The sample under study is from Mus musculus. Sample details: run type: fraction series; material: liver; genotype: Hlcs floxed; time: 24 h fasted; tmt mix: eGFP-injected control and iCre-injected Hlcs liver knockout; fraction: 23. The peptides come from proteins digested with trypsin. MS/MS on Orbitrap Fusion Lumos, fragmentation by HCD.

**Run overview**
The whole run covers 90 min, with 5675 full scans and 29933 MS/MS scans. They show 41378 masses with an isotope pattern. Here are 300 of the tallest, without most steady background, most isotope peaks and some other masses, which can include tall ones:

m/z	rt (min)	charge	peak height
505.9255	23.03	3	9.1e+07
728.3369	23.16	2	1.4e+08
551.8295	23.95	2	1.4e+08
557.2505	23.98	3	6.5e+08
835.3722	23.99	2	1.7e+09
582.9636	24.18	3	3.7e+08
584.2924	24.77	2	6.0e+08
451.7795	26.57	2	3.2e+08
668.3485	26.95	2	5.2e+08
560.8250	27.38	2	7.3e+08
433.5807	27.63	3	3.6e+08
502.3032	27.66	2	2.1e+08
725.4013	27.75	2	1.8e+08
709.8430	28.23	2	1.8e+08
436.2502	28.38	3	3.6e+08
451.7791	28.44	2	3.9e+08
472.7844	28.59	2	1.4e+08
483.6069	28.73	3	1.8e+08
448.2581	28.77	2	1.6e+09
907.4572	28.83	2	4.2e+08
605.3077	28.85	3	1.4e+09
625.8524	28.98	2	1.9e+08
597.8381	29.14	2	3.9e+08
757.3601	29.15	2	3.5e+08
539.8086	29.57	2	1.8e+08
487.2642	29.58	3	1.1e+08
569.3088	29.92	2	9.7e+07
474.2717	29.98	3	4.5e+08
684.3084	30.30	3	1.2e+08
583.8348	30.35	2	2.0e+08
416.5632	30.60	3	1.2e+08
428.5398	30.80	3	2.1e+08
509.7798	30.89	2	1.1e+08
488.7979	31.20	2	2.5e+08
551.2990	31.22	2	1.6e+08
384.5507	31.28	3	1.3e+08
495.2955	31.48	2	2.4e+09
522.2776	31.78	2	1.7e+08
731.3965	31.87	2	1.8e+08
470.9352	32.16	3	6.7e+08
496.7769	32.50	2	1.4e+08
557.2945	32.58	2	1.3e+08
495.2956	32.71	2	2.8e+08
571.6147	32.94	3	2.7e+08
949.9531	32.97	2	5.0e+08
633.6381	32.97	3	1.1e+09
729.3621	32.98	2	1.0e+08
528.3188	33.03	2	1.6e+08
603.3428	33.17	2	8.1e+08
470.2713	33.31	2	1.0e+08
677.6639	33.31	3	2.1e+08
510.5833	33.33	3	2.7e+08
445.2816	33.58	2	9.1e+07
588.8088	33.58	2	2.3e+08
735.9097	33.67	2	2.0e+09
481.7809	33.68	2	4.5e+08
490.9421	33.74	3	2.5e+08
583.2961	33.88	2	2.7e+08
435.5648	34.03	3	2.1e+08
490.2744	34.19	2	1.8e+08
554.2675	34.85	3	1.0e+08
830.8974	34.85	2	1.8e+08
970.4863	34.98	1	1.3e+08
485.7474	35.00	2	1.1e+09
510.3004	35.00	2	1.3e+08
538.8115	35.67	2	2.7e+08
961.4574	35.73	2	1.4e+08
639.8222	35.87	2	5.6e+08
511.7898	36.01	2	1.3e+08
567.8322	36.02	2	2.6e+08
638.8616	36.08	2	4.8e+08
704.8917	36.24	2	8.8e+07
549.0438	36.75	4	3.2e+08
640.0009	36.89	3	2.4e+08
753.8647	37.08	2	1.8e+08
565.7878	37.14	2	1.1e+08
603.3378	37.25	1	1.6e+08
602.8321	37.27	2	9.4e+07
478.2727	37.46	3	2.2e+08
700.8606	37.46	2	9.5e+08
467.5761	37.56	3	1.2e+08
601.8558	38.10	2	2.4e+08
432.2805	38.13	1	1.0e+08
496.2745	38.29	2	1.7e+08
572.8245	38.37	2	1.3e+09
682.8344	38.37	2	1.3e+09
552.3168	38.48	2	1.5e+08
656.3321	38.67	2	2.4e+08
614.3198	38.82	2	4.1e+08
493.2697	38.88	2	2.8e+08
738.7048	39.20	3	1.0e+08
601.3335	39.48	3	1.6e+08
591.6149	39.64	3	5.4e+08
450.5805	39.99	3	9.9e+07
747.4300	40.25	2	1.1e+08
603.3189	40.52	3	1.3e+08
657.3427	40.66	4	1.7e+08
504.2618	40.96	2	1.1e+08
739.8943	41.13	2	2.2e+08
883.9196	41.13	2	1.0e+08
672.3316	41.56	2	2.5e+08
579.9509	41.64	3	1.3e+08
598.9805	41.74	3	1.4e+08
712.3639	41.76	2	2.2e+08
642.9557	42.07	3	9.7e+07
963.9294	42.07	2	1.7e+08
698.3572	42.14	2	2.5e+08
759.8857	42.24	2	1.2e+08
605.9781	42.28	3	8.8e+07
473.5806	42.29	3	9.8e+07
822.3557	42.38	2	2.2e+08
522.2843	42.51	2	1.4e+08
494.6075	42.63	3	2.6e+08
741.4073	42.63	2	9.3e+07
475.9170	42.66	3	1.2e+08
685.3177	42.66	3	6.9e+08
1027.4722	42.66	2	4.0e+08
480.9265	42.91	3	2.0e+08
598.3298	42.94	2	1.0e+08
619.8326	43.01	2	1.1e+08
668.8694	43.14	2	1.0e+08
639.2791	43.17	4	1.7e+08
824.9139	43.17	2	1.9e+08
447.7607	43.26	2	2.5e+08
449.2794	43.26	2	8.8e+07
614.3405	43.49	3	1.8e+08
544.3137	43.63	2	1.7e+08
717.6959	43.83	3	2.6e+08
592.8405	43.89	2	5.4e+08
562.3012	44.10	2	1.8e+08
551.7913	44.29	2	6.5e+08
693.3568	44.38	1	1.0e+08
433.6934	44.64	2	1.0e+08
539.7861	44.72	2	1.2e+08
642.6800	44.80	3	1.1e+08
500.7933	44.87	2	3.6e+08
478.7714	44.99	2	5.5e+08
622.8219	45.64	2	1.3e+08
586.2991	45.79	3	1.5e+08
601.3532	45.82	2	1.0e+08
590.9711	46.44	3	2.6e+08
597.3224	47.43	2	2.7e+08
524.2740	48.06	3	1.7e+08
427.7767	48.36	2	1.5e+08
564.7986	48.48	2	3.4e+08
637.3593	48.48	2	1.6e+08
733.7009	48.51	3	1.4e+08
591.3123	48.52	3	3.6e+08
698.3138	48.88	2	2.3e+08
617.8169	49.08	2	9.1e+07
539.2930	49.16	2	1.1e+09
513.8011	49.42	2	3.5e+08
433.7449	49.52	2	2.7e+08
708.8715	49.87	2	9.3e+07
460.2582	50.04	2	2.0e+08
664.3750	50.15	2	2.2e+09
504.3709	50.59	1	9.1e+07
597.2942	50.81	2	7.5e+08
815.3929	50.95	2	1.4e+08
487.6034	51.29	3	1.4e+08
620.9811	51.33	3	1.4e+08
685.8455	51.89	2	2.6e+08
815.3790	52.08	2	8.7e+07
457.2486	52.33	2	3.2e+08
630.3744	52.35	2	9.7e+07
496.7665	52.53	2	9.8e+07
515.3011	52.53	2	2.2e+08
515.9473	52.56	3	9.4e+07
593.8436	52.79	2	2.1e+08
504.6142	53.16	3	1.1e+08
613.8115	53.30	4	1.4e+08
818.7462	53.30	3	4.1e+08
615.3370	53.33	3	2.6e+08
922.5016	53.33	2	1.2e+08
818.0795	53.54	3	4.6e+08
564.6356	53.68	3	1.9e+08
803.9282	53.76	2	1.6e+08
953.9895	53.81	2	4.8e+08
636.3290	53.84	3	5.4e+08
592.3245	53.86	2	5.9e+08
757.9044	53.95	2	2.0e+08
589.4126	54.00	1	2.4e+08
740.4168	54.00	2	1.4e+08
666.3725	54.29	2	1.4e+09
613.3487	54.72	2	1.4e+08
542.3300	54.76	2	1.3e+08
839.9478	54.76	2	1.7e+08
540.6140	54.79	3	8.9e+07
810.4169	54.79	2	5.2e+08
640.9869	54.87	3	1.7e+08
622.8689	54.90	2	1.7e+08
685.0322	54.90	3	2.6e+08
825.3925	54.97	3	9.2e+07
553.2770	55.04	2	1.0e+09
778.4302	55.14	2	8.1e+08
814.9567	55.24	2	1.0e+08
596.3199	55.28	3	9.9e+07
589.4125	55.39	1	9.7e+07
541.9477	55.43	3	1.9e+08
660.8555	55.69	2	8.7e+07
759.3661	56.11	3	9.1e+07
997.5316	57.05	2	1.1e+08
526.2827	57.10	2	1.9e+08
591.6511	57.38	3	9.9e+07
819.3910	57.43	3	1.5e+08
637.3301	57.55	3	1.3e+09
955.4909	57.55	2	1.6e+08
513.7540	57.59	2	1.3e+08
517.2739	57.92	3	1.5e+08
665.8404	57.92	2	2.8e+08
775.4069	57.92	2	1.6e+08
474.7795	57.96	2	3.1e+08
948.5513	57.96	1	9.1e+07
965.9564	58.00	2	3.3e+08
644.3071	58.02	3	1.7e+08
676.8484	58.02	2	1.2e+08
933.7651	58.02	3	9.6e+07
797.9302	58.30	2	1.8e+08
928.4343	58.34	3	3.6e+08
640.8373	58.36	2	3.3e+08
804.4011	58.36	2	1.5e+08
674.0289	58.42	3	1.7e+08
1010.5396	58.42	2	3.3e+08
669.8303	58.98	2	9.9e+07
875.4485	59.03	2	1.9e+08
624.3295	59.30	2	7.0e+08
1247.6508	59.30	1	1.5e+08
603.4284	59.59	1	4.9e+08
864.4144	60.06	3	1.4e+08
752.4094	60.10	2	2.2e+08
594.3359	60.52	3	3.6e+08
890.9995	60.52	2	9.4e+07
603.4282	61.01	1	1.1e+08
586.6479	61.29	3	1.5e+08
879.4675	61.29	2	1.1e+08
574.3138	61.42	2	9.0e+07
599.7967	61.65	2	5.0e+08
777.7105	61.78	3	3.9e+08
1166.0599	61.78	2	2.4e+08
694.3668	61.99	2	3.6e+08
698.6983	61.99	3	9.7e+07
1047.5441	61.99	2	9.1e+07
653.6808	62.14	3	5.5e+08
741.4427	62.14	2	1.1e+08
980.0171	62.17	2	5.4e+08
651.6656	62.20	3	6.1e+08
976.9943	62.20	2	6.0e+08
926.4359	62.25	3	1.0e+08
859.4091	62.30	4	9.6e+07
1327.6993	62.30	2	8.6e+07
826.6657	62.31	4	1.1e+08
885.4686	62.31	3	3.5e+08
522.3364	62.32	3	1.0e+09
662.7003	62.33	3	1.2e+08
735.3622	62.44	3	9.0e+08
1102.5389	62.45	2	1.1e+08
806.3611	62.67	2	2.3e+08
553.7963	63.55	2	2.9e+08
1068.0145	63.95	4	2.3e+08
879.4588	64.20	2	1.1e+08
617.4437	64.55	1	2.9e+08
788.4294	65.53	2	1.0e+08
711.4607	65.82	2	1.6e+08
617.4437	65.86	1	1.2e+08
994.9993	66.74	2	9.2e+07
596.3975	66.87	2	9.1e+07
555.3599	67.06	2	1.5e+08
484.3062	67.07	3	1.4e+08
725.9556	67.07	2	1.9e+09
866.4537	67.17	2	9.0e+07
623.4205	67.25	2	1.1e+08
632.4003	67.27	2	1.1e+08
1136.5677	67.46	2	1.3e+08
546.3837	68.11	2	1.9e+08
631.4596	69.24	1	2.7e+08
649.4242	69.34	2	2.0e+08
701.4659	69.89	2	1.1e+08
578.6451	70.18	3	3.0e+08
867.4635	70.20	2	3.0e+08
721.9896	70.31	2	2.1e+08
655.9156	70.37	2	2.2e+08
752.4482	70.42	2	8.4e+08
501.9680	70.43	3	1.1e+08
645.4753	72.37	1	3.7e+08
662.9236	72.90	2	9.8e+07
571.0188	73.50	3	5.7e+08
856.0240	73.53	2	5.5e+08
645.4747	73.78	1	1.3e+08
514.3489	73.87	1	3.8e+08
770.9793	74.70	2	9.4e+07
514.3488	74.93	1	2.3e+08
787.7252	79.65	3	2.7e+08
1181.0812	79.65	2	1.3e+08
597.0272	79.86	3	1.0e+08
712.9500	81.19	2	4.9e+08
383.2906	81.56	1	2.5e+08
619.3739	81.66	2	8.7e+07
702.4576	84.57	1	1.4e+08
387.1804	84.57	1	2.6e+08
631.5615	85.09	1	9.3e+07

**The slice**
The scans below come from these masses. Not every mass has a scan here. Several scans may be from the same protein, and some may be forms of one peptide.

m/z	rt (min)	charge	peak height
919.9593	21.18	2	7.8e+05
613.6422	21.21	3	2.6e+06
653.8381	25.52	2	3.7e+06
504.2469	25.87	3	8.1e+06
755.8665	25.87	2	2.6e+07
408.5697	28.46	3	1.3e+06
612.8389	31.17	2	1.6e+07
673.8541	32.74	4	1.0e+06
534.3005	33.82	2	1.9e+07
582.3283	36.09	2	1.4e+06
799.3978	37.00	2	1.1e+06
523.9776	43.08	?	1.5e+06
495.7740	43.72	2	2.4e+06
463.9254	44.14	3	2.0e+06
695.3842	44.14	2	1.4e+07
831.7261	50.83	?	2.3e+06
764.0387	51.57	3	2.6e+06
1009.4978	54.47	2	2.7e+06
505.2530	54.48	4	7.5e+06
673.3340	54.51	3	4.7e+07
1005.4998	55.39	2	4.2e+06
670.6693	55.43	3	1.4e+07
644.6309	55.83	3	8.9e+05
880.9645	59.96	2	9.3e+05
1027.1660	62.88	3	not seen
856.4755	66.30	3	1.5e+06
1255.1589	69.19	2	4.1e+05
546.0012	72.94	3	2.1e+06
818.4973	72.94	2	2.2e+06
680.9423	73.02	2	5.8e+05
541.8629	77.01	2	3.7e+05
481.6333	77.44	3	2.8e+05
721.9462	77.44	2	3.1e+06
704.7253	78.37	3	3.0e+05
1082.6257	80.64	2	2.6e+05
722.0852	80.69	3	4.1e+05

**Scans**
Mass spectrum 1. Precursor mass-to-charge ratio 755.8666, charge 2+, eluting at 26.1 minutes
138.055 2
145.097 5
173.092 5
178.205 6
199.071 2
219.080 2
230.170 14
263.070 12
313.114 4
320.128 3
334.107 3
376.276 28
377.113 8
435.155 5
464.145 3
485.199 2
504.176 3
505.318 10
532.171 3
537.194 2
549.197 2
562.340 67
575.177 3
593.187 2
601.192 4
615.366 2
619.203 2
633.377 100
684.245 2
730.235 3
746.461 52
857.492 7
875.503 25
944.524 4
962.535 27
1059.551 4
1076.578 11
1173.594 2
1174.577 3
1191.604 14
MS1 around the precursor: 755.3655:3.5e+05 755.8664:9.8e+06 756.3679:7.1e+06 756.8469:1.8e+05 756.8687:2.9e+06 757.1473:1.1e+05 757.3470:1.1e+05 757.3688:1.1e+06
Sequence: TAM(ox)DNSEIAGEK(tmt)
P(correct): 0.99
Competing matches: none
Identified fragments: y4 (633.377) | y3 (562.340) | y5 (746.461) | y1 (376.276) | y7 (962.535) | y6 (875.503) | tag ion (230.170) | y9 (1191.604) | int(M(ox)D) (263.070) | y8 (1076.578) | y2 (505.318) | int(M(ox)DN) (377.113) | y6-H2O (857.492) | b4 (435.155) | b2 (173.092) | a2 (145.097) | y7-H2O (944.524) | y8-NH3 (1059.551) | int(AM(ox)D) (334.107) | y9-NH3 (1174.577) | b3 (320.128) | int(M(ox)DNS) (464.145) | b5-NH3 (532.171) | y9-H2O (1173.594) | b5-CH4SO (485.199) | y4-H2O (615.366) | int(AM(ox)) (219.080) | b6-NH3 (619.203) | b5 (549.197)

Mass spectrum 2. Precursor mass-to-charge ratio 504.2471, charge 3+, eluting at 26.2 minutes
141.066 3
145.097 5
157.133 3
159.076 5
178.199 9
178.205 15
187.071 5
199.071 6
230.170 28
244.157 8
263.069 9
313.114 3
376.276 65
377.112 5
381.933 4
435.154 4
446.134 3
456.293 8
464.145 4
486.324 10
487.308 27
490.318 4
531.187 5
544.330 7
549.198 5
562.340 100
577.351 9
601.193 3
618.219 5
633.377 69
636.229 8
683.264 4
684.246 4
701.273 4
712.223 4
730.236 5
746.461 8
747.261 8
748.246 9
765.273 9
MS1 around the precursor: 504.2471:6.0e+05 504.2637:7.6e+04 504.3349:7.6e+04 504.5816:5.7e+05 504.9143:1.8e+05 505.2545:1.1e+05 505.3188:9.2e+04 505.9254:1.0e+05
The same neutral mass as scan 1, in a different charge state and at about the same time. Recurring here: scan 1's b4, b5, y1, y3, y4 and y5.
Sequence: TAM(ox)DNSEIAGEK(tmt)
P(correct): 0.99
Competing matches: none
Identified fragments: y3 (562.340) | y4 (633.377) | y1 (376.276) | tag ion (230.170) | y2-H2O (487.308) | b7-NH3 (748.246) | int(M(ox)D) (263.069) | b7 (765.273) | y2-H2O(2+) (244.157) | b6 (636.229) | b7-H2O (747.261) | y5 (746.461) | y3-H2O (544.330) | b6-H2O (618.219) | int(M(ox)DN) (377.112) | b5 (549.198) | int(GE) (187.071) | a2 (145.097) | b5-H2O (531.187) | int(GE-CO) (159.076) | b4 (435.154) | int(M(ox)DNS) (464.145) | b7-CH4SO (701.273)

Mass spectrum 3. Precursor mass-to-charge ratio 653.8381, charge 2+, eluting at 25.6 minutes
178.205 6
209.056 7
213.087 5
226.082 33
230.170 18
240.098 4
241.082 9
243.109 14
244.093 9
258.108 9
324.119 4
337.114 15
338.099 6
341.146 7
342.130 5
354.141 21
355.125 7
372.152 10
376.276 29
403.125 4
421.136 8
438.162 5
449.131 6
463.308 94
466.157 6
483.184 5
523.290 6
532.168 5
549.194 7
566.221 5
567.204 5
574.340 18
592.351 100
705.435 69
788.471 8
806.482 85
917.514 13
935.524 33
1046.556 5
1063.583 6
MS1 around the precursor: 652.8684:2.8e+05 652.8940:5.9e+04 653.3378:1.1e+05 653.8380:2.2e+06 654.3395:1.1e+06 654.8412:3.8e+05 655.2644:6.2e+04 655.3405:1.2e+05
Sequence: ENQETLESK(tmt)
P(correct): 0.99
Competing matches: none
Identified fragments: y3 (592.351) | y2 (463.308) | y5 (806.482) | y4 (705.435) | y6 (935.524) | b2-H2O (226.082) | y1 (376.276) | b3-H2O (354.141) | y3-H2O (574.340) | tag ion (230.170) | int(NQ) (243.109) | y6-H2O (917.514) | b3 (372.152) | int(QE) (258.108) | b2 (244.093) | y5-H2O (788.471) | b3-NH3 (355.125) | y7 (1063.583) | y7-H2O(2+) (523.290) | y7-NH3 (1046.556) | b4-H2O (483.184) | int(QE-H2O) (240.098)

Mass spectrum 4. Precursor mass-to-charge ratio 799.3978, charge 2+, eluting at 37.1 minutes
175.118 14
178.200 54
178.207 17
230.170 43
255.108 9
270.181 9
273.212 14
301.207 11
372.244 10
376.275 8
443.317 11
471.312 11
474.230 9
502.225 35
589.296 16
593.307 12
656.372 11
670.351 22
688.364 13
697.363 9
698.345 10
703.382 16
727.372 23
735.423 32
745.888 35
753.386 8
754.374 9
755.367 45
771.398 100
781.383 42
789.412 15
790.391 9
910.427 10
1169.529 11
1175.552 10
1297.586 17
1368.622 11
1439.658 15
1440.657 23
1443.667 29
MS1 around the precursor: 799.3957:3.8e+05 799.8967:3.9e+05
Sequence: (tmt)-AGAC(cam)VTSESTVMR
P(correct): 0.98
Competing matches: none
Identified fragments: b6-H2O (771.398) | tag ion (230.170) | b5-H2O (670.351) | y12 (1297.586) | b4 (589.296) | b6 (789.412) | y1 (175.118) | a1 (273.212) | b5 (688.364) | y5 (593.307) | b1 (301.207) | y10 (1169.529) | b10-H2O (1175.552) | y8 (910.427) | p-H2O(2+) (790.391)

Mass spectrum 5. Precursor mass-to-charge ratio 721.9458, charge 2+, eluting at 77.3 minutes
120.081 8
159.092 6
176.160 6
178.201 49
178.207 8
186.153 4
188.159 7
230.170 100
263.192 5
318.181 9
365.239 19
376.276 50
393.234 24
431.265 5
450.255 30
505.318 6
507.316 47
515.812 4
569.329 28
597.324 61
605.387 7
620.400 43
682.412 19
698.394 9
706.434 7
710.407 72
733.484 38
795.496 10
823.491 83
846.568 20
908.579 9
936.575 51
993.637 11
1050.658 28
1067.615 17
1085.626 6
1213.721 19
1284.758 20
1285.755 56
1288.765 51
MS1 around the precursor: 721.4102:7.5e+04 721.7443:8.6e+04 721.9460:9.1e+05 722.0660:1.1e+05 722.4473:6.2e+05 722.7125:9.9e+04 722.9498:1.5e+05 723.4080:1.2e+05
Sequence: (tmt)-YGFLLLMK(tmt)
P(correct): 0.99
Competing matches: none
Identified fragments: tag ion (230.170) | b5 (823.491) | b4 (710.407) | b3 (597.324) | b6 (936.575) | y1 (376.276) | y2 (507.316) | y3 (620.400) | y4 (733.484) | b2 (450.255) | y7 (1050.658) | a3 (569.329) | b1 (393.234) | y5 (846.568) | a4 (682.412) | a1 (365.239) | b7 (1067.615) | y6 (993.637) | a5 (795.496) | int(GFL) (318.181) | a6 (908.579) | imm F (120.081) | int(GFLL) (431.265)

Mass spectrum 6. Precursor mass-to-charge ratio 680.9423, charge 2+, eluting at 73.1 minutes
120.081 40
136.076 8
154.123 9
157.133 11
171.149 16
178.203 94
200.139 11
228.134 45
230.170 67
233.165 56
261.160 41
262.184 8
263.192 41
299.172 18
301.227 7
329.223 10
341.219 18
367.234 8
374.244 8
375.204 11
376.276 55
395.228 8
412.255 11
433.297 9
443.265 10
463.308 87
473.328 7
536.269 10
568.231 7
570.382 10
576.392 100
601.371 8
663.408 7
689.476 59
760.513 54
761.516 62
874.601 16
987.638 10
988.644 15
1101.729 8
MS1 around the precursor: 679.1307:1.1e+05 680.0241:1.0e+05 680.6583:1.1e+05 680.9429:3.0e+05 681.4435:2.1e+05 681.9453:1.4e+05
Sequence: FLLNLAIISK(tmt)
P(correct): 0.99
Competing matches: none
Identified fragments: y3 (576.392) | y2 (463.308) | tag ion (230.170) | y4 (689.476) | a2 (233.165) | y1 (376.276) | y5 (760.513) | int(LN) (228.134) | b2 (261.160) | imm F (120.081) | int(LLN) (341.219) | int(NLA) (299.172) | int(LN-CO) (200.139) | int(LNLA) (412.255) | y7 (987.638) | b3 (374.244) | b5 (601.371)

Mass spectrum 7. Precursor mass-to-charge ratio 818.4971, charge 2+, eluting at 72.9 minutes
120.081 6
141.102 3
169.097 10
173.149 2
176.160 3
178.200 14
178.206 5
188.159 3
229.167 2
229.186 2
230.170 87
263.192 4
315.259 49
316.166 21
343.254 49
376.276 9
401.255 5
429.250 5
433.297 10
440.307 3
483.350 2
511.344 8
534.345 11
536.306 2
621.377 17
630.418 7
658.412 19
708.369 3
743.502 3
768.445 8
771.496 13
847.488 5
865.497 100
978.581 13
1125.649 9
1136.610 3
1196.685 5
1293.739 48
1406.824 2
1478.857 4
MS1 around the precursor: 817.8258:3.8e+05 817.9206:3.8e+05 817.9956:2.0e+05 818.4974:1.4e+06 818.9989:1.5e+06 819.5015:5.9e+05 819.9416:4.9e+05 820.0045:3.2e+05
Sequence: (tmt)-IPAFLPFSTGK(tmt)
P(correct): 0.99
Competing matches: none
Identified fragments: y6 (865.497) | tag ion (230.170) | a1 (315.259) | b1 (343.254) | y10 (1293.739) | int(PAF) (316.166) | b4 (658.412) | y4 (621.377) | y7 (978.581) | b5 (771.496) | y3 (534.345) | y2 (433.297) | int(PA) (169.097) | y1 (376.276) | y8 (1125.649) | y5 (768.445) | b3 (511.344) | a4 (630.418) | imm F (120.081) | int(PAFL) (429.250) | y9 (1196.685) | y6-H2O (847.488) | a5 (743.502) | int(PA-CO) (141.102) | b2 (440.307) | a3 (483.350)

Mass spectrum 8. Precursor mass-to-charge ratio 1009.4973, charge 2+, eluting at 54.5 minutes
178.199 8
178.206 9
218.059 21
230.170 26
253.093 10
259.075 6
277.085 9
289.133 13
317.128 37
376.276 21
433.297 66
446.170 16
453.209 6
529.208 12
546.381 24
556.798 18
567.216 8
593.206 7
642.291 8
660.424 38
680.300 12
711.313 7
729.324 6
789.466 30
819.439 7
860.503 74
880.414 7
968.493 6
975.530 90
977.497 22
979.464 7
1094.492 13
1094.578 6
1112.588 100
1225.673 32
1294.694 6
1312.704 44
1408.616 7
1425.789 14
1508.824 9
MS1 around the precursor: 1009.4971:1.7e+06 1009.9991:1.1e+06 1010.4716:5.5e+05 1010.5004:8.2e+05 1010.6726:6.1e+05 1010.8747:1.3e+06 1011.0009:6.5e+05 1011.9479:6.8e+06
Sequence: C(cam)GVEM(ox)LSLHDAENIGK(tmt)
P(correct): 0.99
Competing matches: none
Identified fragments: y8 (1112.588) | y7 (975.530) | y6 (860.503) | y2 (433.297) | y10 (1312.704) | y4 (660.424) | b3 (317.128) | y9 (1225.673) | y5 (789.466) | tag ion (230.170) | y3 (546.381) | p-CH4SO(2+) (977.497) | y1 (376.276) | b2 (218.059) | y8(2+) (556.798) | b4 (446.170) | y11 (1425.789) | b10-CH4SO (1094.492) | a3 (289.133) | b5-CH4SO (529.208) | int(HD) (253.093) | int(EM(ox)) (277.085) | y12-CH4SO (1508.824) | b6-CH4SO (642.291) | b13-CH4SO (1408.616) | b5 (593.206) | b9-CH4SO (979.464) | int(EM(ox)-H2O) (259.075) | y10-H2O (1294.694) | int(SLHD) (453.209) | b7-CH4SO (729.324) | y8-H2O (1094.578)

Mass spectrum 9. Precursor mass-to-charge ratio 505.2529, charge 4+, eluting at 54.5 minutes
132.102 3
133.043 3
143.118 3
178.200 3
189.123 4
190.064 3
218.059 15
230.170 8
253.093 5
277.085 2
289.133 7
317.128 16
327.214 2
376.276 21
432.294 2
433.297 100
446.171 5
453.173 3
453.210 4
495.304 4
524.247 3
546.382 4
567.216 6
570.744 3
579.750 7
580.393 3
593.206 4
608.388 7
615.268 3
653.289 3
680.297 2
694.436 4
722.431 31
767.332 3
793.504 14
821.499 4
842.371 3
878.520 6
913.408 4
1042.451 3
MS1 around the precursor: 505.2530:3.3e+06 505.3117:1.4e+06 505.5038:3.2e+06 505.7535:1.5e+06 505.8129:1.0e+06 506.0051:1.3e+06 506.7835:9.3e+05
The same neutral mass as scan 8, in a different charge state and at about the same time. The peaks in common include scan 8's b2, b3, b4, b5, y1, y2 and y3.
Sequence: C(cam)GVEM(ox)LSLHDAENIGK(tmt)
P(correct): 0.99
Competing matches: none
Identified fragments: y2 (433.297) | y1 (376.276) | b3 (317.128) | b2 (218.059) | tag ion (230.170) | b10(2+) (579.750) | a3 (289.133) | int(HD) (253.093) | b4 (446.171) | int(SLHD) (453.210) | b5 (593.206) | y3 (546.382) | a1 (133.043) | int(HDAE) (453.173) | a2 (190.064) | b10-H2O(2+) (570.744) | b11(2+) (615.268) | int(EM(ox)) (277.085)

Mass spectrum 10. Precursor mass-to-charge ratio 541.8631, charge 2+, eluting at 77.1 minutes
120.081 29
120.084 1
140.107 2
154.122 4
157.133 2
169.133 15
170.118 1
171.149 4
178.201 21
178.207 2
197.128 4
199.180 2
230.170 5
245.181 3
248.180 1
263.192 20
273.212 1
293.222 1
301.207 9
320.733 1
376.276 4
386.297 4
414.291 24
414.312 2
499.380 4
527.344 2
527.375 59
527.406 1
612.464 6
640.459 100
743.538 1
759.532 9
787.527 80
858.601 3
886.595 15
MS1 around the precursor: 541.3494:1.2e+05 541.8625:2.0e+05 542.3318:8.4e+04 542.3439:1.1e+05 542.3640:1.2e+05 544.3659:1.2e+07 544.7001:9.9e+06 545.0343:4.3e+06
Sequence: no peptide assigned

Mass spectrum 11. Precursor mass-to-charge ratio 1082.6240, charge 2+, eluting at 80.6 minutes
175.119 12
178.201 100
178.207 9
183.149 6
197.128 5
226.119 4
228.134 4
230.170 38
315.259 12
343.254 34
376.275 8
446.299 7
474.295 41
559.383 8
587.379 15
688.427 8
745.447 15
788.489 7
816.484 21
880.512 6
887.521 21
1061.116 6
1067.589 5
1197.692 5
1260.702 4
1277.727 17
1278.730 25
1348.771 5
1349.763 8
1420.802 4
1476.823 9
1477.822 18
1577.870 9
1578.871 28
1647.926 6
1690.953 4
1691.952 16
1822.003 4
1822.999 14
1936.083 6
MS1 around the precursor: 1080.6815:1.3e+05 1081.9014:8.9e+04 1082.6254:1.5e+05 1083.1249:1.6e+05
Sequence: (tmt)-LMITGAAPISTPVLTFFR
P(correct): 0.99
Competing matches: none
Identified fragments: b2 (474.295) | tag ion (230.170) | b1 (343.254) | y11 isotope (1278.730) | b7 (887.521) | b6 (816.484) | y11 (1277.727) | b3 (587.379) | b5 (745.447) | a1 (315.259) | y1 (175.119) | y15 (1577.870) | y14 (1476.823) | b4 (688.427) | a3 (559.383) | a2 (446.299) | a6 (788.489) | y9 (1067.589) | int(PV) (197.128) | y12 (1348.771) | y17 (1822.003) | y16 (1690.953) | y11-NH3 (1260.702)

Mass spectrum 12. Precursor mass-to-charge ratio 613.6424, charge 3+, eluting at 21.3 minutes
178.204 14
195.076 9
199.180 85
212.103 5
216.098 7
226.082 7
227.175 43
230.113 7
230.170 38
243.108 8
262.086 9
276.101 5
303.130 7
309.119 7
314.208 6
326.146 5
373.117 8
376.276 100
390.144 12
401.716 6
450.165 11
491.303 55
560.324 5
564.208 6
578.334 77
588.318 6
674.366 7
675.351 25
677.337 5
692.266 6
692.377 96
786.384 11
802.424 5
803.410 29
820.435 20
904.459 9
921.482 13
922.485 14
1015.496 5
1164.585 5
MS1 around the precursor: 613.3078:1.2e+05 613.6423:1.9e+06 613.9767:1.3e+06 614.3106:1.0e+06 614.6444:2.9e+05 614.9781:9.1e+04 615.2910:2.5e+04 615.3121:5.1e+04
Sequence: ILSSQM(ox)NQTQNSDK(tmt)
P(correct): 0.99
Competing matches: none
Identified fragments: y1 (376.276) | y4 (692.377) | a2 (199.180) | y3 (578.334) | y2 (491.303) | b2 (227.175) | tag ion (230.170) | y5-NH3 (803.410) | y4-NH3 (675.351) | y5 (820.435) | y6 isotope (922.485) | y6 (921.482) | int(QM(ox)N) (390.144) | int(SSQM(ox)) (450.165) | int(M(ox)N) (262.086) | y6-NH3 (904.459) | int(NQ) (243.108) | int(QT) (230.113) | y4-H2O (674.366) | int(SSQ) (303.130) | int(SQ) (216.098) | y5-H2O(2+) (401.716) | b3 (314.208) | y5-H2O (802.424) | int(QT-H2O) (212.103) | y3-H2O (560.324) | int(QM(ox)) (276.101)

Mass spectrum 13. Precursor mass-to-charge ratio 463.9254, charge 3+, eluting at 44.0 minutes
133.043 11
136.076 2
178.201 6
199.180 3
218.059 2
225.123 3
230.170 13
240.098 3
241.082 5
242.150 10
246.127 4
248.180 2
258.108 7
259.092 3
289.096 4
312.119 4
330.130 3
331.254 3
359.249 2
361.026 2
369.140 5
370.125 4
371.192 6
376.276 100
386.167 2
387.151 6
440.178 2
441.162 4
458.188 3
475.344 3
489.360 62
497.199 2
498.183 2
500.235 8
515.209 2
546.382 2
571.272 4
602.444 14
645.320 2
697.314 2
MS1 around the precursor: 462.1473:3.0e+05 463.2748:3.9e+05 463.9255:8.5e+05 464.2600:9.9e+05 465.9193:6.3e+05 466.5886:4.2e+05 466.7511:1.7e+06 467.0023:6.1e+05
Sequence: IQEEAGC(cam)LIK(tmt)
P(correct): 0.99
Competing matches: none
Identified fragments: y1 (376.276) | y2 (489.360) | y3 (602.444) | tag ion (230.170) | imm C(cam) (133.043) | b2 (242.150) | b4 (500.235) | int(QE) (258.108) | b3 (371.192) | int(QEE) (387.151) | int(EE-H2O) (241.082) | int(QEE-H2O) (369.140) | int(EEA-H2O) (312.119) | b5 (571.272) | int(AGC(cam)) (289.096) | int(EEA) (330.130) | b2-NH3 (225.123) | int(EE) (259.092) | int(QE-H2O) (240.098) | int(QEEA) (458.188) | y1-NH3 (359.249) | int(GC(cam)) (218.059)

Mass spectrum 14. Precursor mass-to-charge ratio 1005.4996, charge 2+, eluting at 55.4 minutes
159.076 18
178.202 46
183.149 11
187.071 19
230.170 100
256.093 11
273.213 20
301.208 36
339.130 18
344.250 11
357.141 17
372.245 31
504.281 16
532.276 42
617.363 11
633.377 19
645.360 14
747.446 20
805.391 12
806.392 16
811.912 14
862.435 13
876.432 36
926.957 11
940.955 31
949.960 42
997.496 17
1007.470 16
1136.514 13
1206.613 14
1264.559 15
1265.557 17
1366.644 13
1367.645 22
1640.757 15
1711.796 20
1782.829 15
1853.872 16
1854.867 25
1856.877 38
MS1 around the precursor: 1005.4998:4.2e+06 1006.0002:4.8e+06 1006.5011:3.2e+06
Sequence: (tmt)-AAC(cam)IC(cam)AEEEK(tmt)EEL
P(correct): 0.99
Competing matches: none
Identified fragments: tag ion (230.170) | b3 (532.276) | b1 (301.208) | b6 (876.432) | b2 (372.245) | a1 (273.213) | y4 (747.446) | a3 (504.281) | b4 (645.360) | b5 (805.391) | a4 (617.363) | a2 (344.250)

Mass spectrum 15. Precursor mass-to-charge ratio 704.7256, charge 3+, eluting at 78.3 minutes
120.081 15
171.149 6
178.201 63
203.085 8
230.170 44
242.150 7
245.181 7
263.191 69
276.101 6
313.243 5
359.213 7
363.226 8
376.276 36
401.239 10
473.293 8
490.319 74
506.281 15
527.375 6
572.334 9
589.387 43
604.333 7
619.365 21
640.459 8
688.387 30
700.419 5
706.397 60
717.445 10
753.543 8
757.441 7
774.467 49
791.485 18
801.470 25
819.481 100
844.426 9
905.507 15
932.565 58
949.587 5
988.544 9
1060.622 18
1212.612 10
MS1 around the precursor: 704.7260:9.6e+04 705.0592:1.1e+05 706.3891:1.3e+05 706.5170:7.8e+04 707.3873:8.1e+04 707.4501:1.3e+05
Sequence: (tmt)-EFLSLLQM(ox)MGQVNK(tmt)
P(correct): 0.99
Competing matches: none
Identified fragments: b5 (819.481) | y2 (490.319) | b4 (706.397) | b6 (932.565) | y5 (774.467) | tag ion (230.170) | y3 (589.387) | y1 (376.276) | b4-H2O (688.387) | b5-H2O (801.470) | b3 (619.365) | b7 (1060.622) | a5 (791.485) | imm F (120.081) | b2 (506.281) | y6 (905.507) | y4 (717.445) | y7-CH4SO (988.544) | y2-NH3 (473.293) | b1 (359.213) | int(LQ) (242.150) | y5-NH3 (757.441) | int(QM(ox)) (276.101) | y4-NH3 (700.419)

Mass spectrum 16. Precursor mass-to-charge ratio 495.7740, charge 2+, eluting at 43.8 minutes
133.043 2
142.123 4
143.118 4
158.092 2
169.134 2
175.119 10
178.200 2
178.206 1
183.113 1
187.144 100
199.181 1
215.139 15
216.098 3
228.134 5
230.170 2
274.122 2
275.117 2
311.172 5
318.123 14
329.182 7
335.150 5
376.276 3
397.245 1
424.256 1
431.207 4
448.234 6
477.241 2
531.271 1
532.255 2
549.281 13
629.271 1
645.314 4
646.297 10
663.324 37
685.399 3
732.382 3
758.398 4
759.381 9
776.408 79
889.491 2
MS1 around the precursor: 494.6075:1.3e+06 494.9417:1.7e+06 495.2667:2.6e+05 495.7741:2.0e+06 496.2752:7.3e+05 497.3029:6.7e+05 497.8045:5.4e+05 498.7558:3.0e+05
Sequence: TILNTLC(cam)R
P(correct): 0.99
Competing matches: none
Identified fragments: a2 (187.144) | y6 (776.408) | y5 (663.324) | b2 (215.139) | y2-NH3 (318.123) | y4 (549.281) | y5-NH3 (646.297) | y1 (175.119) | y6-NH3 (759.381) | int(LNT) (329.182) | y3 (448.234) | int(LN) (228.134) | int(LNT-H2O) (311.172) | y2 (335.150) | y5-H2O (645.314) | y3-NH3 (431.207) | y6-H2O (758.398) | int(NT) (216.098) | y1-NH3 (158.092) | int(LC(cam)) (274.122) | imm C(cam) (133.043) | y7 (889.491) | y4-NH3 (532.255) | y4-H2O (531.271) | b4-H2O (424.256)

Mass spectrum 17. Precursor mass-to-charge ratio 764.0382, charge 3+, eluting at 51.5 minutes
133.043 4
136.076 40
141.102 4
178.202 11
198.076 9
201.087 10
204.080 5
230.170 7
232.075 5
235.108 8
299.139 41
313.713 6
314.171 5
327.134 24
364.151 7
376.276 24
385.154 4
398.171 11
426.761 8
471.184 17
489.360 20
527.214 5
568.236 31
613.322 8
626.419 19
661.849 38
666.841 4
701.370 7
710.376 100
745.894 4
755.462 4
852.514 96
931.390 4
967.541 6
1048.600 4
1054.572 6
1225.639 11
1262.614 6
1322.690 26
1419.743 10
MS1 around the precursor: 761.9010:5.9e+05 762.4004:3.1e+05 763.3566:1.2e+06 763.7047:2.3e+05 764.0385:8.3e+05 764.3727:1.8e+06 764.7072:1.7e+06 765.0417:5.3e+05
Sequence: YYAELC(cam)APPGNSDPEHLK(tmt)
P(correct): 0.99
Competing matches: none
Identified fragments: y11(2+) (710.376) | y5 (852.514) | a2 (299.139) | imm Y (136.076) | y10(2+) (661.849) | int(PPGNSD) (568.236) | y10 (1322.690) | y1 (376.276) | b2 (327.134) | y2 (489.360) | y3 (626.419) | int(PGNSD) (471.184) | b3 (398.171) | y9 (1225.639) | int(AE) (201.087) | y11 (1419.743) | y5(2+) (426.761) | int(YA) (235.108) | y9(2+) (613.322) | int(YAE) (364.151) | y11-H2O(2+) (701.370) | tag ion (230.170) | y6 (967.541) | y7 (1054.572) | y3(2+) (313.713) | int(AEL) (314.171) | int(C(cam)A) (232.075) | int(C(cam)A-CO) (204.080) | b4 (527.214) | y4 (755.462) | imm C(cam) (133.043) | y12(2+) (745.894)

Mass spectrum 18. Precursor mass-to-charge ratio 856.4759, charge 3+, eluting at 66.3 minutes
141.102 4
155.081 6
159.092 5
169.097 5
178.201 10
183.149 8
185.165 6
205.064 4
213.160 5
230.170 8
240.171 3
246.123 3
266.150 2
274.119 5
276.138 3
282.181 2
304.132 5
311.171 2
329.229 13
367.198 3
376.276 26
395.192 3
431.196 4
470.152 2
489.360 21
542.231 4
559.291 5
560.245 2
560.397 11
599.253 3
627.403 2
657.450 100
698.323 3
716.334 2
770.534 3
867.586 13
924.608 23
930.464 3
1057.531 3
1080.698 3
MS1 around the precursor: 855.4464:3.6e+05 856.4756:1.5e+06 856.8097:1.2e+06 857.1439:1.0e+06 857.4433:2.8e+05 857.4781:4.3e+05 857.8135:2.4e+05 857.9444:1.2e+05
Sequence: IVSWSQAGVEPSVM(ox)GVGPIPAIK(tmt)
P(correct): 0.90
Competing matches: none
Identified fragments: y4 (657.450) | y1 (376.276) | y7 (924.608) | y2 (489.360) | y6 (867.586) | y4(2+) (329.229) | y3 (560.397) | tag ion (230.170) | int(GP) (155.081) | a2 (185.165) | int(PA) (169.097) | int(SW) (274.119) | int(VM(ox)G) (304.132) | imm W (159.092) | b2 (213.160) | int(M(ox)G) (205.064) | int(PA-CO) (141.102) | int(PSVM(ox)) (431.196) | y9 (1080.698) | y5 (770.534) | int(SW-CO) (246.123) | b10 (1057.531) | b3-H2O (282.181) | int(GVGP) (311.171)

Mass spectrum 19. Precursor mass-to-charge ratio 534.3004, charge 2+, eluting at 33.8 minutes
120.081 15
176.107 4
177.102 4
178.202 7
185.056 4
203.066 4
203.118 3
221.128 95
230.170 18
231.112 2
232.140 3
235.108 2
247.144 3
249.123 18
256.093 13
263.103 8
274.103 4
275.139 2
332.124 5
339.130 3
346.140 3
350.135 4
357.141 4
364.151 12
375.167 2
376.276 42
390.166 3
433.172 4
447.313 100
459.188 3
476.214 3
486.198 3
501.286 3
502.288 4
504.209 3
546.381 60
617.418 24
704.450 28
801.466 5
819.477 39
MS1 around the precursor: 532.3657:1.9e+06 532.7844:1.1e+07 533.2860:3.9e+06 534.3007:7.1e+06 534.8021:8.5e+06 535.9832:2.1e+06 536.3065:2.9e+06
Sequence: TFDSAVAK(tmt)
P(correct): 0.99
Competing matches: none
Identified fragments: y2 (447.313) | a2 (221.128) | y3 (546.381) | y1 (376.276) | y6 (819.477) | y5 (704.450) | y4 (617.418) | b2 (249.123) | tag ion (230.170) | imm F (120.081) | int(DSA-H2O) (256.093) | b3 (364.151) | int(FD) (263.103) | y6-H2O (801.466) | int(FDS-H2O) (332.124) | int(DSA) (274.103) | int(DS) (203.066) | int(DS-H2O) (185.056) | b4-H2O (433.172) | int(FDS) (350.135) | b5-H2O (504.209) | b3-H2O (346.140) | b2-H2O (231.112) | int(FD-CO) (235.108)

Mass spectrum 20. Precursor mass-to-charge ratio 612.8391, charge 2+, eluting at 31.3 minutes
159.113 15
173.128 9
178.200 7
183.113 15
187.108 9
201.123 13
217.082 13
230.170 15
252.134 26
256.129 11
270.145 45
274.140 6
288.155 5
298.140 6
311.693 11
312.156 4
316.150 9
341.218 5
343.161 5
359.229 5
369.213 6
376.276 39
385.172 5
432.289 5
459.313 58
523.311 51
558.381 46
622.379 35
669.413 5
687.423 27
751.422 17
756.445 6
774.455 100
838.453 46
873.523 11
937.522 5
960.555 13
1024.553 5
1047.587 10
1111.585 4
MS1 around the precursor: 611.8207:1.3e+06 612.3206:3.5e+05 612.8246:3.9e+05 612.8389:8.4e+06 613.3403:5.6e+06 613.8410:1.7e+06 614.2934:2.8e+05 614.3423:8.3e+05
Sequence: ISSVSEVM(ox)K(tmt)
P(correct): 0.99
Competing matches: none
Identified fragments: y5-CH4SO (774.455) | y2-CH4SO (459.313) | y2 (523.311) | y5 (838.453) | y3-CH4SO (558.381) | b3-H2O (270.145) | y1 (376.276) | y3 (622.379) | y4-CH4SO (687.423) | y4 (751.422) | b2-H2O (183.113) | int(SV-CO) (159.113) | tag ion (230.170) | int(SE) (217.082) | y7-CH4SO (960.555) | b2 (201.123) | y6-CH4SO (873.523) | int(SSV-H2O) (256.129) | y8-CH4SO (1047.587) | int(VSE) (316.150) | a2 (173.128) | int(SV) (187.108) | int(SSV) (274.140) | b4-H2O (369.213) | int(VSE-H2O) (298.140) | y6 (937.522) | b3 (288.155) | y7 (1024.553) | y8 (1111.585)

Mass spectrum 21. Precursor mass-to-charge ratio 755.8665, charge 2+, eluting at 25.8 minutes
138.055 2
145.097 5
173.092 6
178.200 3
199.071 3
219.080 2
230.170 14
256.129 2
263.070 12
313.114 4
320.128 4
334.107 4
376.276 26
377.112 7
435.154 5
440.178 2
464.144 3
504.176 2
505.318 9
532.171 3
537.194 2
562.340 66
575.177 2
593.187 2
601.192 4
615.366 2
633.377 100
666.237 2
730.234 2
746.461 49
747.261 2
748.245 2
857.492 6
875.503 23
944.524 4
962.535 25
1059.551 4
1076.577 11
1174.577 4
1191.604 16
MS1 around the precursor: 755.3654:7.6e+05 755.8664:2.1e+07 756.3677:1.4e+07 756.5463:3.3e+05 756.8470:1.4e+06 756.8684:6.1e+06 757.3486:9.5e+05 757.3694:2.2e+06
Same precursor as scan 1 and at about the same time. Shared peaks include that scan's y2, y3, y4, y5, y6, y7, y8 and y9.
Sequence: TAM(ox)DNSEIAGEK(tmt)
P(correct): 0.99
Competing matches: none
Identified fragments: y4 (633.377) | y3 (562.340) | y5 (746.461) | y1 (376.276) | y7 (962.535) | y6 (875.503) | y9 (1191.604) | tag ion (230.170) | int(M(ox)D) (263.070) | y8 (1076.577) | y2 (505.318) | int(M(ox)DN) (377.112) | y6-H2O (857.492) | b2 (173.092) | b4 (435.154) | a2 (145.097) | y7-H2O (944.524) | y9-NH3 (1174.577) | int(AM(ox)D) (334.107) | b3 (320.128) | y8-NH3 (1059.551) | int(M(ox)DNS) (464.144) | b5-NH3 (532.171) | b3-CH4SO (256.129) | y4-H2O (615.366) | b7-NH3 (748.245) | int(AM(ox)) (219.080) | b7-H2O (747.261)

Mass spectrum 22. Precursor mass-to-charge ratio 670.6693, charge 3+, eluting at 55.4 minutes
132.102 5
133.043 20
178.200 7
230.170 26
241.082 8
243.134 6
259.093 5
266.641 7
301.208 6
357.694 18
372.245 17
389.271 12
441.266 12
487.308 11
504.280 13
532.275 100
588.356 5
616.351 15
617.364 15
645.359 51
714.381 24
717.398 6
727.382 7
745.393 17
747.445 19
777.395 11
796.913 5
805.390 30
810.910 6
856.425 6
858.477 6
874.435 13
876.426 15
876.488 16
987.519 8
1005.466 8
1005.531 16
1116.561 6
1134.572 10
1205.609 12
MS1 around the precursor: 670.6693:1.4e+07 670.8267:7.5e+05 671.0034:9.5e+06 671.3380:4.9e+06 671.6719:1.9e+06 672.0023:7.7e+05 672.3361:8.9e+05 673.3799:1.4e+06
The same neutral mass as scan 14, in a different charge state and at about the same time. Shared peaks include that scan's b1, b2, b3, b4, b5, b6 and y4.
Sequence: (tmt)-AAC(cam)IC(cam)AEEEK(tmt)EEL
P(correct): 0.99
Competing matches: none
Identified fragments: b3 (532.275) | b4 (645.359) | b5 (805.390) | tag ion (230.170) | imm C(cam) (133.043) | y4 (747.445) | b2 (372.245) | int(EEEK(tmt)) (745.393) | y6 (1005.531) | y5 (876.488) | a4 (617.364) | int(EEK(tmt)) (616.351) | b6 (876.426) | a3 (504.280) | y8 (1205.609) | int(EK(tmt)) (487.308) | a5 (777.395) | y7 (1134.572) | b7 (1005.466) | y6-H2O (987.519) | int(EE-H2O) (241.082) | b1 (301.208) | y2-H2O (243.134) | b10(2+) (810.910) | y7-H2O (1116.561) | y5-H2O (858.477) | int(EE) (259.093) | y1 (132.102)

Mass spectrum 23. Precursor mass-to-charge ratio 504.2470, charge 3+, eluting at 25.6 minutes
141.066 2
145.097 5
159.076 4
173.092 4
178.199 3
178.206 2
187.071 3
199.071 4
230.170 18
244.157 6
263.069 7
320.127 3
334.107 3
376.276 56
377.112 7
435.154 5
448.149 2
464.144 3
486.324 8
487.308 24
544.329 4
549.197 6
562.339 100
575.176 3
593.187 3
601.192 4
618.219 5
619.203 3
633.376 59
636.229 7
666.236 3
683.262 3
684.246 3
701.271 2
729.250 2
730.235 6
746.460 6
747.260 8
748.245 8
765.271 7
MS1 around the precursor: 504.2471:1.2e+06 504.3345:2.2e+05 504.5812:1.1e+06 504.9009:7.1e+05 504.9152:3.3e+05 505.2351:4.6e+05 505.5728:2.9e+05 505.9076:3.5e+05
Same precursor as scan 2. Recurring here: scan 2's b4, b5, b6, b7, y1, y3, y4 and y5.
Sequence: TAM(ox)DNSEIAGEK(tmt)
P(correct): 0.99
Competing matches: none
Identified fragments: y3 (562.339) | y4 (633.376) | y1 (376.276) | y2-H2O (487.308) | tag ion (230.170) | b7-H2O (747.260) | b7-NH3 (748.245) | b6 (636.229) | b7 (765.271) | int(M(ox)D) (263.069) | int(M(ox)DN) (377.112) | y5 (746.460) | y2-H2O(2+) (244.157) | b5 (549.197) | b6-H2O (618.219) | a2 (145.097) | b4 (435.154) | y3-H2O (544.329) | int(GE-CO) (159.076) | b2 (173.092) | int(GE) (187.071) | b3 (320.127) | int(M(ox)DNS) (464.144) | int(AM(ox)D) (334.107) | b6-NH3 (619.203) | b7-CH4SO (701.271) | int(AM(ox)DN) (448.149)

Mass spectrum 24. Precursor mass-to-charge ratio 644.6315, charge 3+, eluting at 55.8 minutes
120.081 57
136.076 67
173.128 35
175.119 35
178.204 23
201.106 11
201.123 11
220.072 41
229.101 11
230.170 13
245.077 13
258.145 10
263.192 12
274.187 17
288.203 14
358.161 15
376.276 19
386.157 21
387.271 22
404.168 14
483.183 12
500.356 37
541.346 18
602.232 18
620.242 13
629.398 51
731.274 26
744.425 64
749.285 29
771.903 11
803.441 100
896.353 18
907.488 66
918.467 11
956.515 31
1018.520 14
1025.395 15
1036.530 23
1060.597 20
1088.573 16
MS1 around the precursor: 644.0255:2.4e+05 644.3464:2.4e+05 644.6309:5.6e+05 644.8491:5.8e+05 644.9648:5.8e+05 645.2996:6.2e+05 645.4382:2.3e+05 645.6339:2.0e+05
Sequence: EHHTDEFEYDELIVR
P(correct): 0.99
Competing matches: none
Identified fragments: imm Y (136.076) | y7 (907.488) | y6 (744.425) | imm F (120.081) | y5 (629.398) | y4 (500.356) | y1 (175.119) | b6 (749.285) | b6-H2O (731.274) | y8 (1036.530) | y3 (387.271) | b3-H2O (386.157) | b7 (896.353) | b5-H2O (602.232) | y2 (274.187) | int(DEL) (358.161) | b8 (1025.395) | b3 (404.168) | y8-H2O (1018.520) | b5 (620.242) | int(DE) (245.077) | int(HTDE) (483.183)

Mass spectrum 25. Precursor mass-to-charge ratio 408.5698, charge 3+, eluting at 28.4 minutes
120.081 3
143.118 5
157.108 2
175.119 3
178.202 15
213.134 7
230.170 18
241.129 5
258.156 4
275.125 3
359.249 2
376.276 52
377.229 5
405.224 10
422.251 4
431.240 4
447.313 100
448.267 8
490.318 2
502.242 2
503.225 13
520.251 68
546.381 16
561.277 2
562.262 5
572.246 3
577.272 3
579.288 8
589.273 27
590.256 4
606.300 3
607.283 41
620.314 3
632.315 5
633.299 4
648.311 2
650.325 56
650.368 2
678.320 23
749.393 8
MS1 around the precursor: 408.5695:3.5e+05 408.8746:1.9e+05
Relative to scan 19, this peptide measures about 156.10 Da heavier. Recurring here: that scan's y1, y2 and y3. Shifted by that mass: that scan's b2 to 405.224 (b3 here), b3 to 520.251 (b4 here).
Sequence: RTFDSAVAK(tmt)
P(correct): 0.99
Competing matches: none
Identified fragments: y2 (447.313) | b4 (520.251) | a6 (650.325) | y1 (376.276) | b5 (607.283) | b5-H2O (589.273) | b6 (678.320) | tag ion (230.170) | y3 (546.381) | b4-NH3 (503.225) | b3 (405.224) | a5 (579.288) | a3 (377.229) | b2-NH3 (241.129) | b5-NH3 (590.256) | b2 (258.156) | imm F (120.081) | b4-H2O (502.242) | y1-NH3 (359.249)

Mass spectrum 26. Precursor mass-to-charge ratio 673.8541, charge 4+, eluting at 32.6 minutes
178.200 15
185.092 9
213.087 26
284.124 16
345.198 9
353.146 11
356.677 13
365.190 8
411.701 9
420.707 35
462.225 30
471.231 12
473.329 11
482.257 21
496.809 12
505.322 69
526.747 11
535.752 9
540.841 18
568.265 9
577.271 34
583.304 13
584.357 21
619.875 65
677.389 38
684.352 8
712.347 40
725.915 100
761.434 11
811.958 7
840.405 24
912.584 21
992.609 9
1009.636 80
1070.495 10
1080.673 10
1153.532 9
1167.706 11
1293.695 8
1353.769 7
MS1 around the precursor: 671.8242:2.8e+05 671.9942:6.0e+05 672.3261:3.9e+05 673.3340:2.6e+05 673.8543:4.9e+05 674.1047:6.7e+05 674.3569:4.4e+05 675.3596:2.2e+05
Sequence: (tmt)-DHTEQTETAPDASAPPSVRPK(tmt)
P(correct): 0.99
Competing matches: none
Identified fragments: y12(2+) (725.915) | y7 (1009.636) | y7(2+) (505.322) | y10(2+) (619.875) | b4 (712.347) | y11(2+) (677.389) | b5(2+) (420.707) | b8-H2O(2+) (577.271) | b6-H2O(2+) (462.225) | int(PD) (213.087) | b5 (840.405) | y9(2+) (584.357) | y6 (912.584) | b2 (482.257) | y8(2+) (540.841) | int(APD) (284.124) | b3 (583.304) | b4(2+) (356.677) | y7-NH3(2+) (496.809) | b6(2+) (471.231) | y9 (1167.706) | y2 (473.329) | b7-H2O(2+) (526.747) | y13(2+) (761.434) | y8 (1080.673) | b7 (1070.495) | y7-NH3 (992.609) | b7(2+) (535.752) | int(PS) (185.092) | b8-H2O (1153.532) | b5-H2O(2+) (411.701) | b1 (345.198) | a4 (684.352) | y14(2+) (811.958) | y11 (1353.769)

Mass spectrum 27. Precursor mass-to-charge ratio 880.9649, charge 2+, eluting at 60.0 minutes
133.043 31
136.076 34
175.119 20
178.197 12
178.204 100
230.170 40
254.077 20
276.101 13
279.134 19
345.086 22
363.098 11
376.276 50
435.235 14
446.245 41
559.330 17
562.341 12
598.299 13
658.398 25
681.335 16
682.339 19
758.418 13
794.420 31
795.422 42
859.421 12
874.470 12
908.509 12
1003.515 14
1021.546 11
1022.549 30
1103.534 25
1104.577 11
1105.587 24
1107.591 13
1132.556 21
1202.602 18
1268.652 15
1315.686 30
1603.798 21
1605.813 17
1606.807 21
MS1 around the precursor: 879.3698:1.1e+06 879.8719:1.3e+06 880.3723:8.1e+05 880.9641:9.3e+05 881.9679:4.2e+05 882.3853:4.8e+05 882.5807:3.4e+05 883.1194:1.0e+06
Sequence: (tmt)-TDLVSEEELNNLR
P(correct): 0.99
Competing matches: none
Identified fragments: b2 (446.245) | tag ion (230.170) | y11 (1315.686) | y9 (1103.534) | b4 (658.398) | b8 (1132.556) | y1 (175.119) | y10 (1202.602) | b3 (559.330) | b7 (1003.515) | y6 (758.418) | b6 (874.470)

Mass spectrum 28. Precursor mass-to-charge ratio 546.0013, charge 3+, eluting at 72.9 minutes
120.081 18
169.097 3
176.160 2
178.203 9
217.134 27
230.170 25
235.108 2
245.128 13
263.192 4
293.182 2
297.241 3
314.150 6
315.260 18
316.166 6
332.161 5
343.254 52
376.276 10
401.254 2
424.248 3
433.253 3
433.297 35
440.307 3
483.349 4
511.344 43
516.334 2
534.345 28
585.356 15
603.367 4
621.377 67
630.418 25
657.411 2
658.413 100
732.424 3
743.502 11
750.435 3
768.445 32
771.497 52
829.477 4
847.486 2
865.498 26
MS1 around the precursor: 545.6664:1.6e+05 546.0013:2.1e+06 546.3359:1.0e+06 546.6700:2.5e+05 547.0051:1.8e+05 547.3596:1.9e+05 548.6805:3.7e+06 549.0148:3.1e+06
The same neutral mass as scan 7, at another charge and at about the same time. Shared peaks include that scan's b4, b5, y1, y2, y3, y4, y5 and y6.
Sequence: (tmt)-IPAFLPFSTGK(tmt)
P(correct): 0.99
Competing matches: none
Identified fragments: b4 (658.413) | y4 (621.377) | b5 (771.497) | b1 (343.254) | b3 (511.344) | y2 (433.297) | y5 (768.445) | y3 (534.345) | int(PF-CO) (217.134) | y6 (865.498) | tag ion (230.170) | a4 (630.418) | imm F (120.081) | a1 (315.260) | int(PF) (245.128) | a5 (743.502) | y1 (376.276) | int(PFS-H2O) (314.150) | int(PAF) (316.166) | int(PFS) (332.161) | a3 (483.349) | y4-H2O (603.367) | int(PA) (169.097) | y6(2+) (433.253) | y5-H2O (750.435) | y6-H2O(2+) (424.248) | b2 (440.307) | y6-H2O (847.486) | y3-H2O (516.334) | int(FS) (235.108)

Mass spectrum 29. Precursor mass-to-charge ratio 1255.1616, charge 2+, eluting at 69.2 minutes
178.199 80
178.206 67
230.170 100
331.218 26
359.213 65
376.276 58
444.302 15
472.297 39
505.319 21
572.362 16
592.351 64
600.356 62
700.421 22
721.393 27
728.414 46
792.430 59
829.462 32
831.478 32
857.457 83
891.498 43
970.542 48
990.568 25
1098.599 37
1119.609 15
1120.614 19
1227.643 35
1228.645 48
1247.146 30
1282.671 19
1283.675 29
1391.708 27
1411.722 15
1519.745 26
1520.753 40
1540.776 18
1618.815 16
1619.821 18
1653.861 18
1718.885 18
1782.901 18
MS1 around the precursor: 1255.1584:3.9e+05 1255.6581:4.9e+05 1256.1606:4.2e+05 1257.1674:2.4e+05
Sequence: (tmt)-ELQQELQEYEVVAESEK(tmt)
P(correct): 0.99
Competing matches: none
Identified fragments: tag ion (230.170) | b5 (857.457) | b1 (359.213) | y3 (592.351) | b3 (600.356) | y5 (792.430) | y1 (376.276) | b8 isotope (1228.645) | b6 (970.542) | b4 (728.414) | y6 (891.498) | b10 isotope (1520.753) | b2 (472.297) | b7 (1098.599) | b8 (1227.643) | a5 (829.462) | y9 isotope (1283.675) | y4 (721.393) | b10 (1519.745) | a1 (331.218) | y7 (990.568) | a4 (700.421) | y2 (505.319) | y8 isotope (1120.614) | y9 (1282.671) | b11 isotope (1619.821) | a3 (572.362) | b11 (1618.815) | a2 (444.302) | y10 (1411.722) | y8 (1119.609)

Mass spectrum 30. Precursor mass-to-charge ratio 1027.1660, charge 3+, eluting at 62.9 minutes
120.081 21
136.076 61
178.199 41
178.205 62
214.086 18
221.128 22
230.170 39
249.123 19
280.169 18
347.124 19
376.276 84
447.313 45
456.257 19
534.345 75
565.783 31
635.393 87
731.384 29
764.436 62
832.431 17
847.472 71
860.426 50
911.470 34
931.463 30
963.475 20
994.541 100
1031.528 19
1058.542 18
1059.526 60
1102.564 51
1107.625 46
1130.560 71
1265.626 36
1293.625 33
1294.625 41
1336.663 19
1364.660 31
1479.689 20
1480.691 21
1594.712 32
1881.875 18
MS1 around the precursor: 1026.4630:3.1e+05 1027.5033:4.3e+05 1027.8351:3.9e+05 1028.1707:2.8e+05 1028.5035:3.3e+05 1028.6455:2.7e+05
Sequence: RAVEFQEAQAYADDNSLLFM(ox)ETSAK(tmt)
P(correct): 0.99
Competing matches: none
Identified fragments: y7-CH4SO (994.541) | y4 (635.393) | y1 (376.276) | y3 (534.345) | y6-CH4SO (847.472) | b10 (1130.560) | y5 (764.436) | imm Y (136.076) | b9 (1059.526) | a10 (1102.564) | b7 (860.426) | y8-CH4SO (1107.625) | y2 (447.313) | b11 isotope (1294.625) | tag ion (230.170) | a11 (1265.626) | y6 (911.470) | b11 (1293.625) | b14 (1594.712) | b10(2+) (565.783) | b12 (1364.660) | b8 (931.463) | b6 (731.384) | b13 isotope (1480.691) | imm F (120.081) | b13 (1479.689) | a12 (1336.663) | b4 (456.257) | a9 (1031.528) | y7 (1058.542) | a7 (832.431)

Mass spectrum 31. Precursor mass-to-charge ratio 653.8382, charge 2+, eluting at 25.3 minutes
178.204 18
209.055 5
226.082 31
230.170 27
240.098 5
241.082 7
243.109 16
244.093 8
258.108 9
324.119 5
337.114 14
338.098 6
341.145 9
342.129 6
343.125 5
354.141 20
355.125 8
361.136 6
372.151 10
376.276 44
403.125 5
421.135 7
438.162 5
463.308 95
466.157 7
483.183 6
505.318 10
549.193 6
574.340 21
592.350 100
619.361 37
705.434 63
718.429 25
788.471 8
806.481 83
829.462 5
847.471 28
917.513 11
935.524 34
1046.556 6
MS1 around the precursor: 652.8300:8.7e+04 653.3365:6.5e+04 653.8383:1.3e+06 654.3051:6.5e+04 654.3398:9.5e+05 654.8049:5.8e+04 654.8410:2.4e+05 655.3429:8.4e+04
The same precursor as scan 3 and at about the same time. Shared peaks include that scan's b2, b3, y1, y2, y3, y4, y5 and y6.
Sequence: ENQETLESK(tmt)
P(correct): 0.99
Competing matches: none
Identified fragments: y3 (592.350) | y2 (463.308) | y5 (806.481) | y4 (705.434) | y1 (376.276) | y6 (935.524) | b2-H2O (226.082) | tag ion (230.170) | y3-H2O (574.340) | b3-H2O (354.141) | int(NQ) (243.109) | y6-H2O (917.513) | b3 (372.151) | int(QE) (258.108) | b2 (244.093) | b3-NH3 (355.125) | y5-H2O (788.471) | y7-NH3 (1046.556) | b4-H2O (483.183) | int(QE-H2O) (240.098)

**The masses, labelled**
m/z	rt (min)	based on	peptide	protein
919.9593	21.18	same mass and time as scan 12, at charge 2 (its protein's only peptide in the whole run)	ILSSQM(ox)NQTQNSDK(tmt)	Gbp7 (rests on one peptide)
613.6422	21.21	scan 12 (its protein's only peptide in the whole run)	ILSSQM(ox)NQTQNSDK(tmt)	Gbp7 (rests on one peptide)
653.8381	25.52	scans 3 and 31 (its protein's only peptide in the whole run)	ENQETLESK(tmt)	Slk (rests on one peptide)
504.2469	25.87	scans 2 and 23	TAM(ox)DNSEIAGEK(tmt)	Immt
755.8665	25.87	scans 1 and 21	TAM(ox)DNSEIAGEK(tmt)	Immt
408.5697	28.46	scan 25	RTFDSAVAK(tmt)	Immt
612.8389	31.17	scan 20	ISSVSEVM(ox)K(tmt)	Immt
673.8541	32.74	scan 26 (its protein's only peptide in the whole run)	(tmt)-DHTEQTETAPDASAPPSVRPK(tmt)	Ube2o (rests on one peptide)
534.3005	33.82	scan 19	TFDSAVAK(tmt)	Immt
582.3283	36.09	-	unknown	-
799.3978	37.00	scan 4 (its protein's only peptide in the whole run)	(tmt)-AGAC(cam)VTSESTVMR	Selenoo (rests on one peptide)
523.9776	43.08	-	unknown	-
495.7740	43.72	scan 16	TILNTLC(cam)R	Acsm5
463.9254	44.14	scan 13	IQEEAGC(cam)LIK(tmt)	Cyp2a12
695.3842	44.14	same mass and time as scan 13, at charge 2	IQEEAGC(cam)LIK(tmt)	Cyp2a12
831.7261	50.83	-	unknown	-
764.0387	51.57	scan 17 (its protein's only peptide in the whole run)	YYAELC(cam)APPGNSDPEHLK(tmt)	Pgm2 (rests on one peptide)
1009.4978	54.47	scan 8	C(cam)GVEM(ox)LSLHDAENIGK(tmt)	Acsl5
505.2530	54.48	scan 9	C(cam)GVEM(ox)LSLHDAENIGK(tmt)	Acsl5
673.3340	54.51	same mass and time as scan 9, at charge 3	C(cam)GVEM(ox)LSLHDAENIGK(tmt)	Acsl5
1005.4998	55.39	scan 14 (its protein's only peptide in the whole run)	(tmt)-AAC(cam)IC(cam)AEEEK(tmt)EEL	Pla2g12b (rests on one peptide)
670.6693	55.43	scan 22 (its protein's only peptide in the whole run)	(tmt)-AAC(cam)IC(cam)AEEEK(tmt)EEL	Pla2g12b (rests on one peptide)
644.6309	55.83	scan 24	EHHTDEFEYDELIVR	Tgm1
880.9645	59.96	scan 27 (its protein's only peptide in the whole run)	(tmt)-TDLVSEEELNNLR	Zng1 (rests on one peptide)
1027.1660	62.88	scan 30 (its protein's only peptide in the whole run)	RAVEFQEAQAYADDNSLLFM(ox)ETSAK(tmt)	Rab5c (rests on one peptide)
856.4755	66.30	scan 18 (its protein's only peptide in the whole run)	IVSWSQAGVEPSVM(ox)GVGPIPAIK(tmt)	Acat2 (rests on one peptide)
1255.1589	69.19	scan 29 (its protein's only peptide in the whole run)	(tmt)-ELQQELQEYEVVAESEK(tmt)	Syap1 (rests on one peptide)
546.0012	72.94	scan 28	(tmt)-IPAFLPFSTGK(tmt)	Cyp2a12
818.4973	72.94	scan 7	(tmt)-IPAFLPFSTGK(tmt)	Cyp2a12
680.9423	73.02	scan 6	FLLNLAIISK(tmt)	Acsl5
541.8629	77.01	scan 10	unknown	-
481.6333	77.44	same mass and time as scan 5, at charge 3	(tmt)-YGFLLLMK(tmt)	Cyp2a12 (or a close relative)
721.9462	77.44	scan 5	(tmt)-YGFLLLMK(tmt)	Cyp2a12 (or a close relative)
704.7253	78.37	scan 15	(tmt)-EFLSLLQM(ox)MGQVNK(tmt)	Cyp2a12
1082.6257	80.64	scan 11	(tmt)-LMITGAAPISTPVLTFFR	Acsl5
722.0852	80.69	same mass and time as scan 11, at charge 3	(tmt)-LMITGAAPISTPVLTFFR	Acsl5

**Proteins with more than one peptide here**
- Scans 1, 2, 19, 20, 21, 23 and 25: 4 peptides of MICOS complex subunit Mic60 (Immt, Q8CAQ8). These scans cover residues 111-119, 257-268 and 442-450 of its 757 residues.
- Scans 5, 7, 13, 15 and 28: 4 peptides of Cytochrome P450 2A12 (Cyp2a12, P56593). These scans cover residues 148-157, 196-209, 310-317 and 424-434 of its 492 residues. 1 of the peptides could also come from a close relative.
- Scans 6, 8, 9 and 11: 3 peptides of Long-chain-fatty-acid--CoA ligase 5 (Acsl5, Q8JZR0). These scans cover residues 226-241, 373-382 and 415-432 of its 683 residues.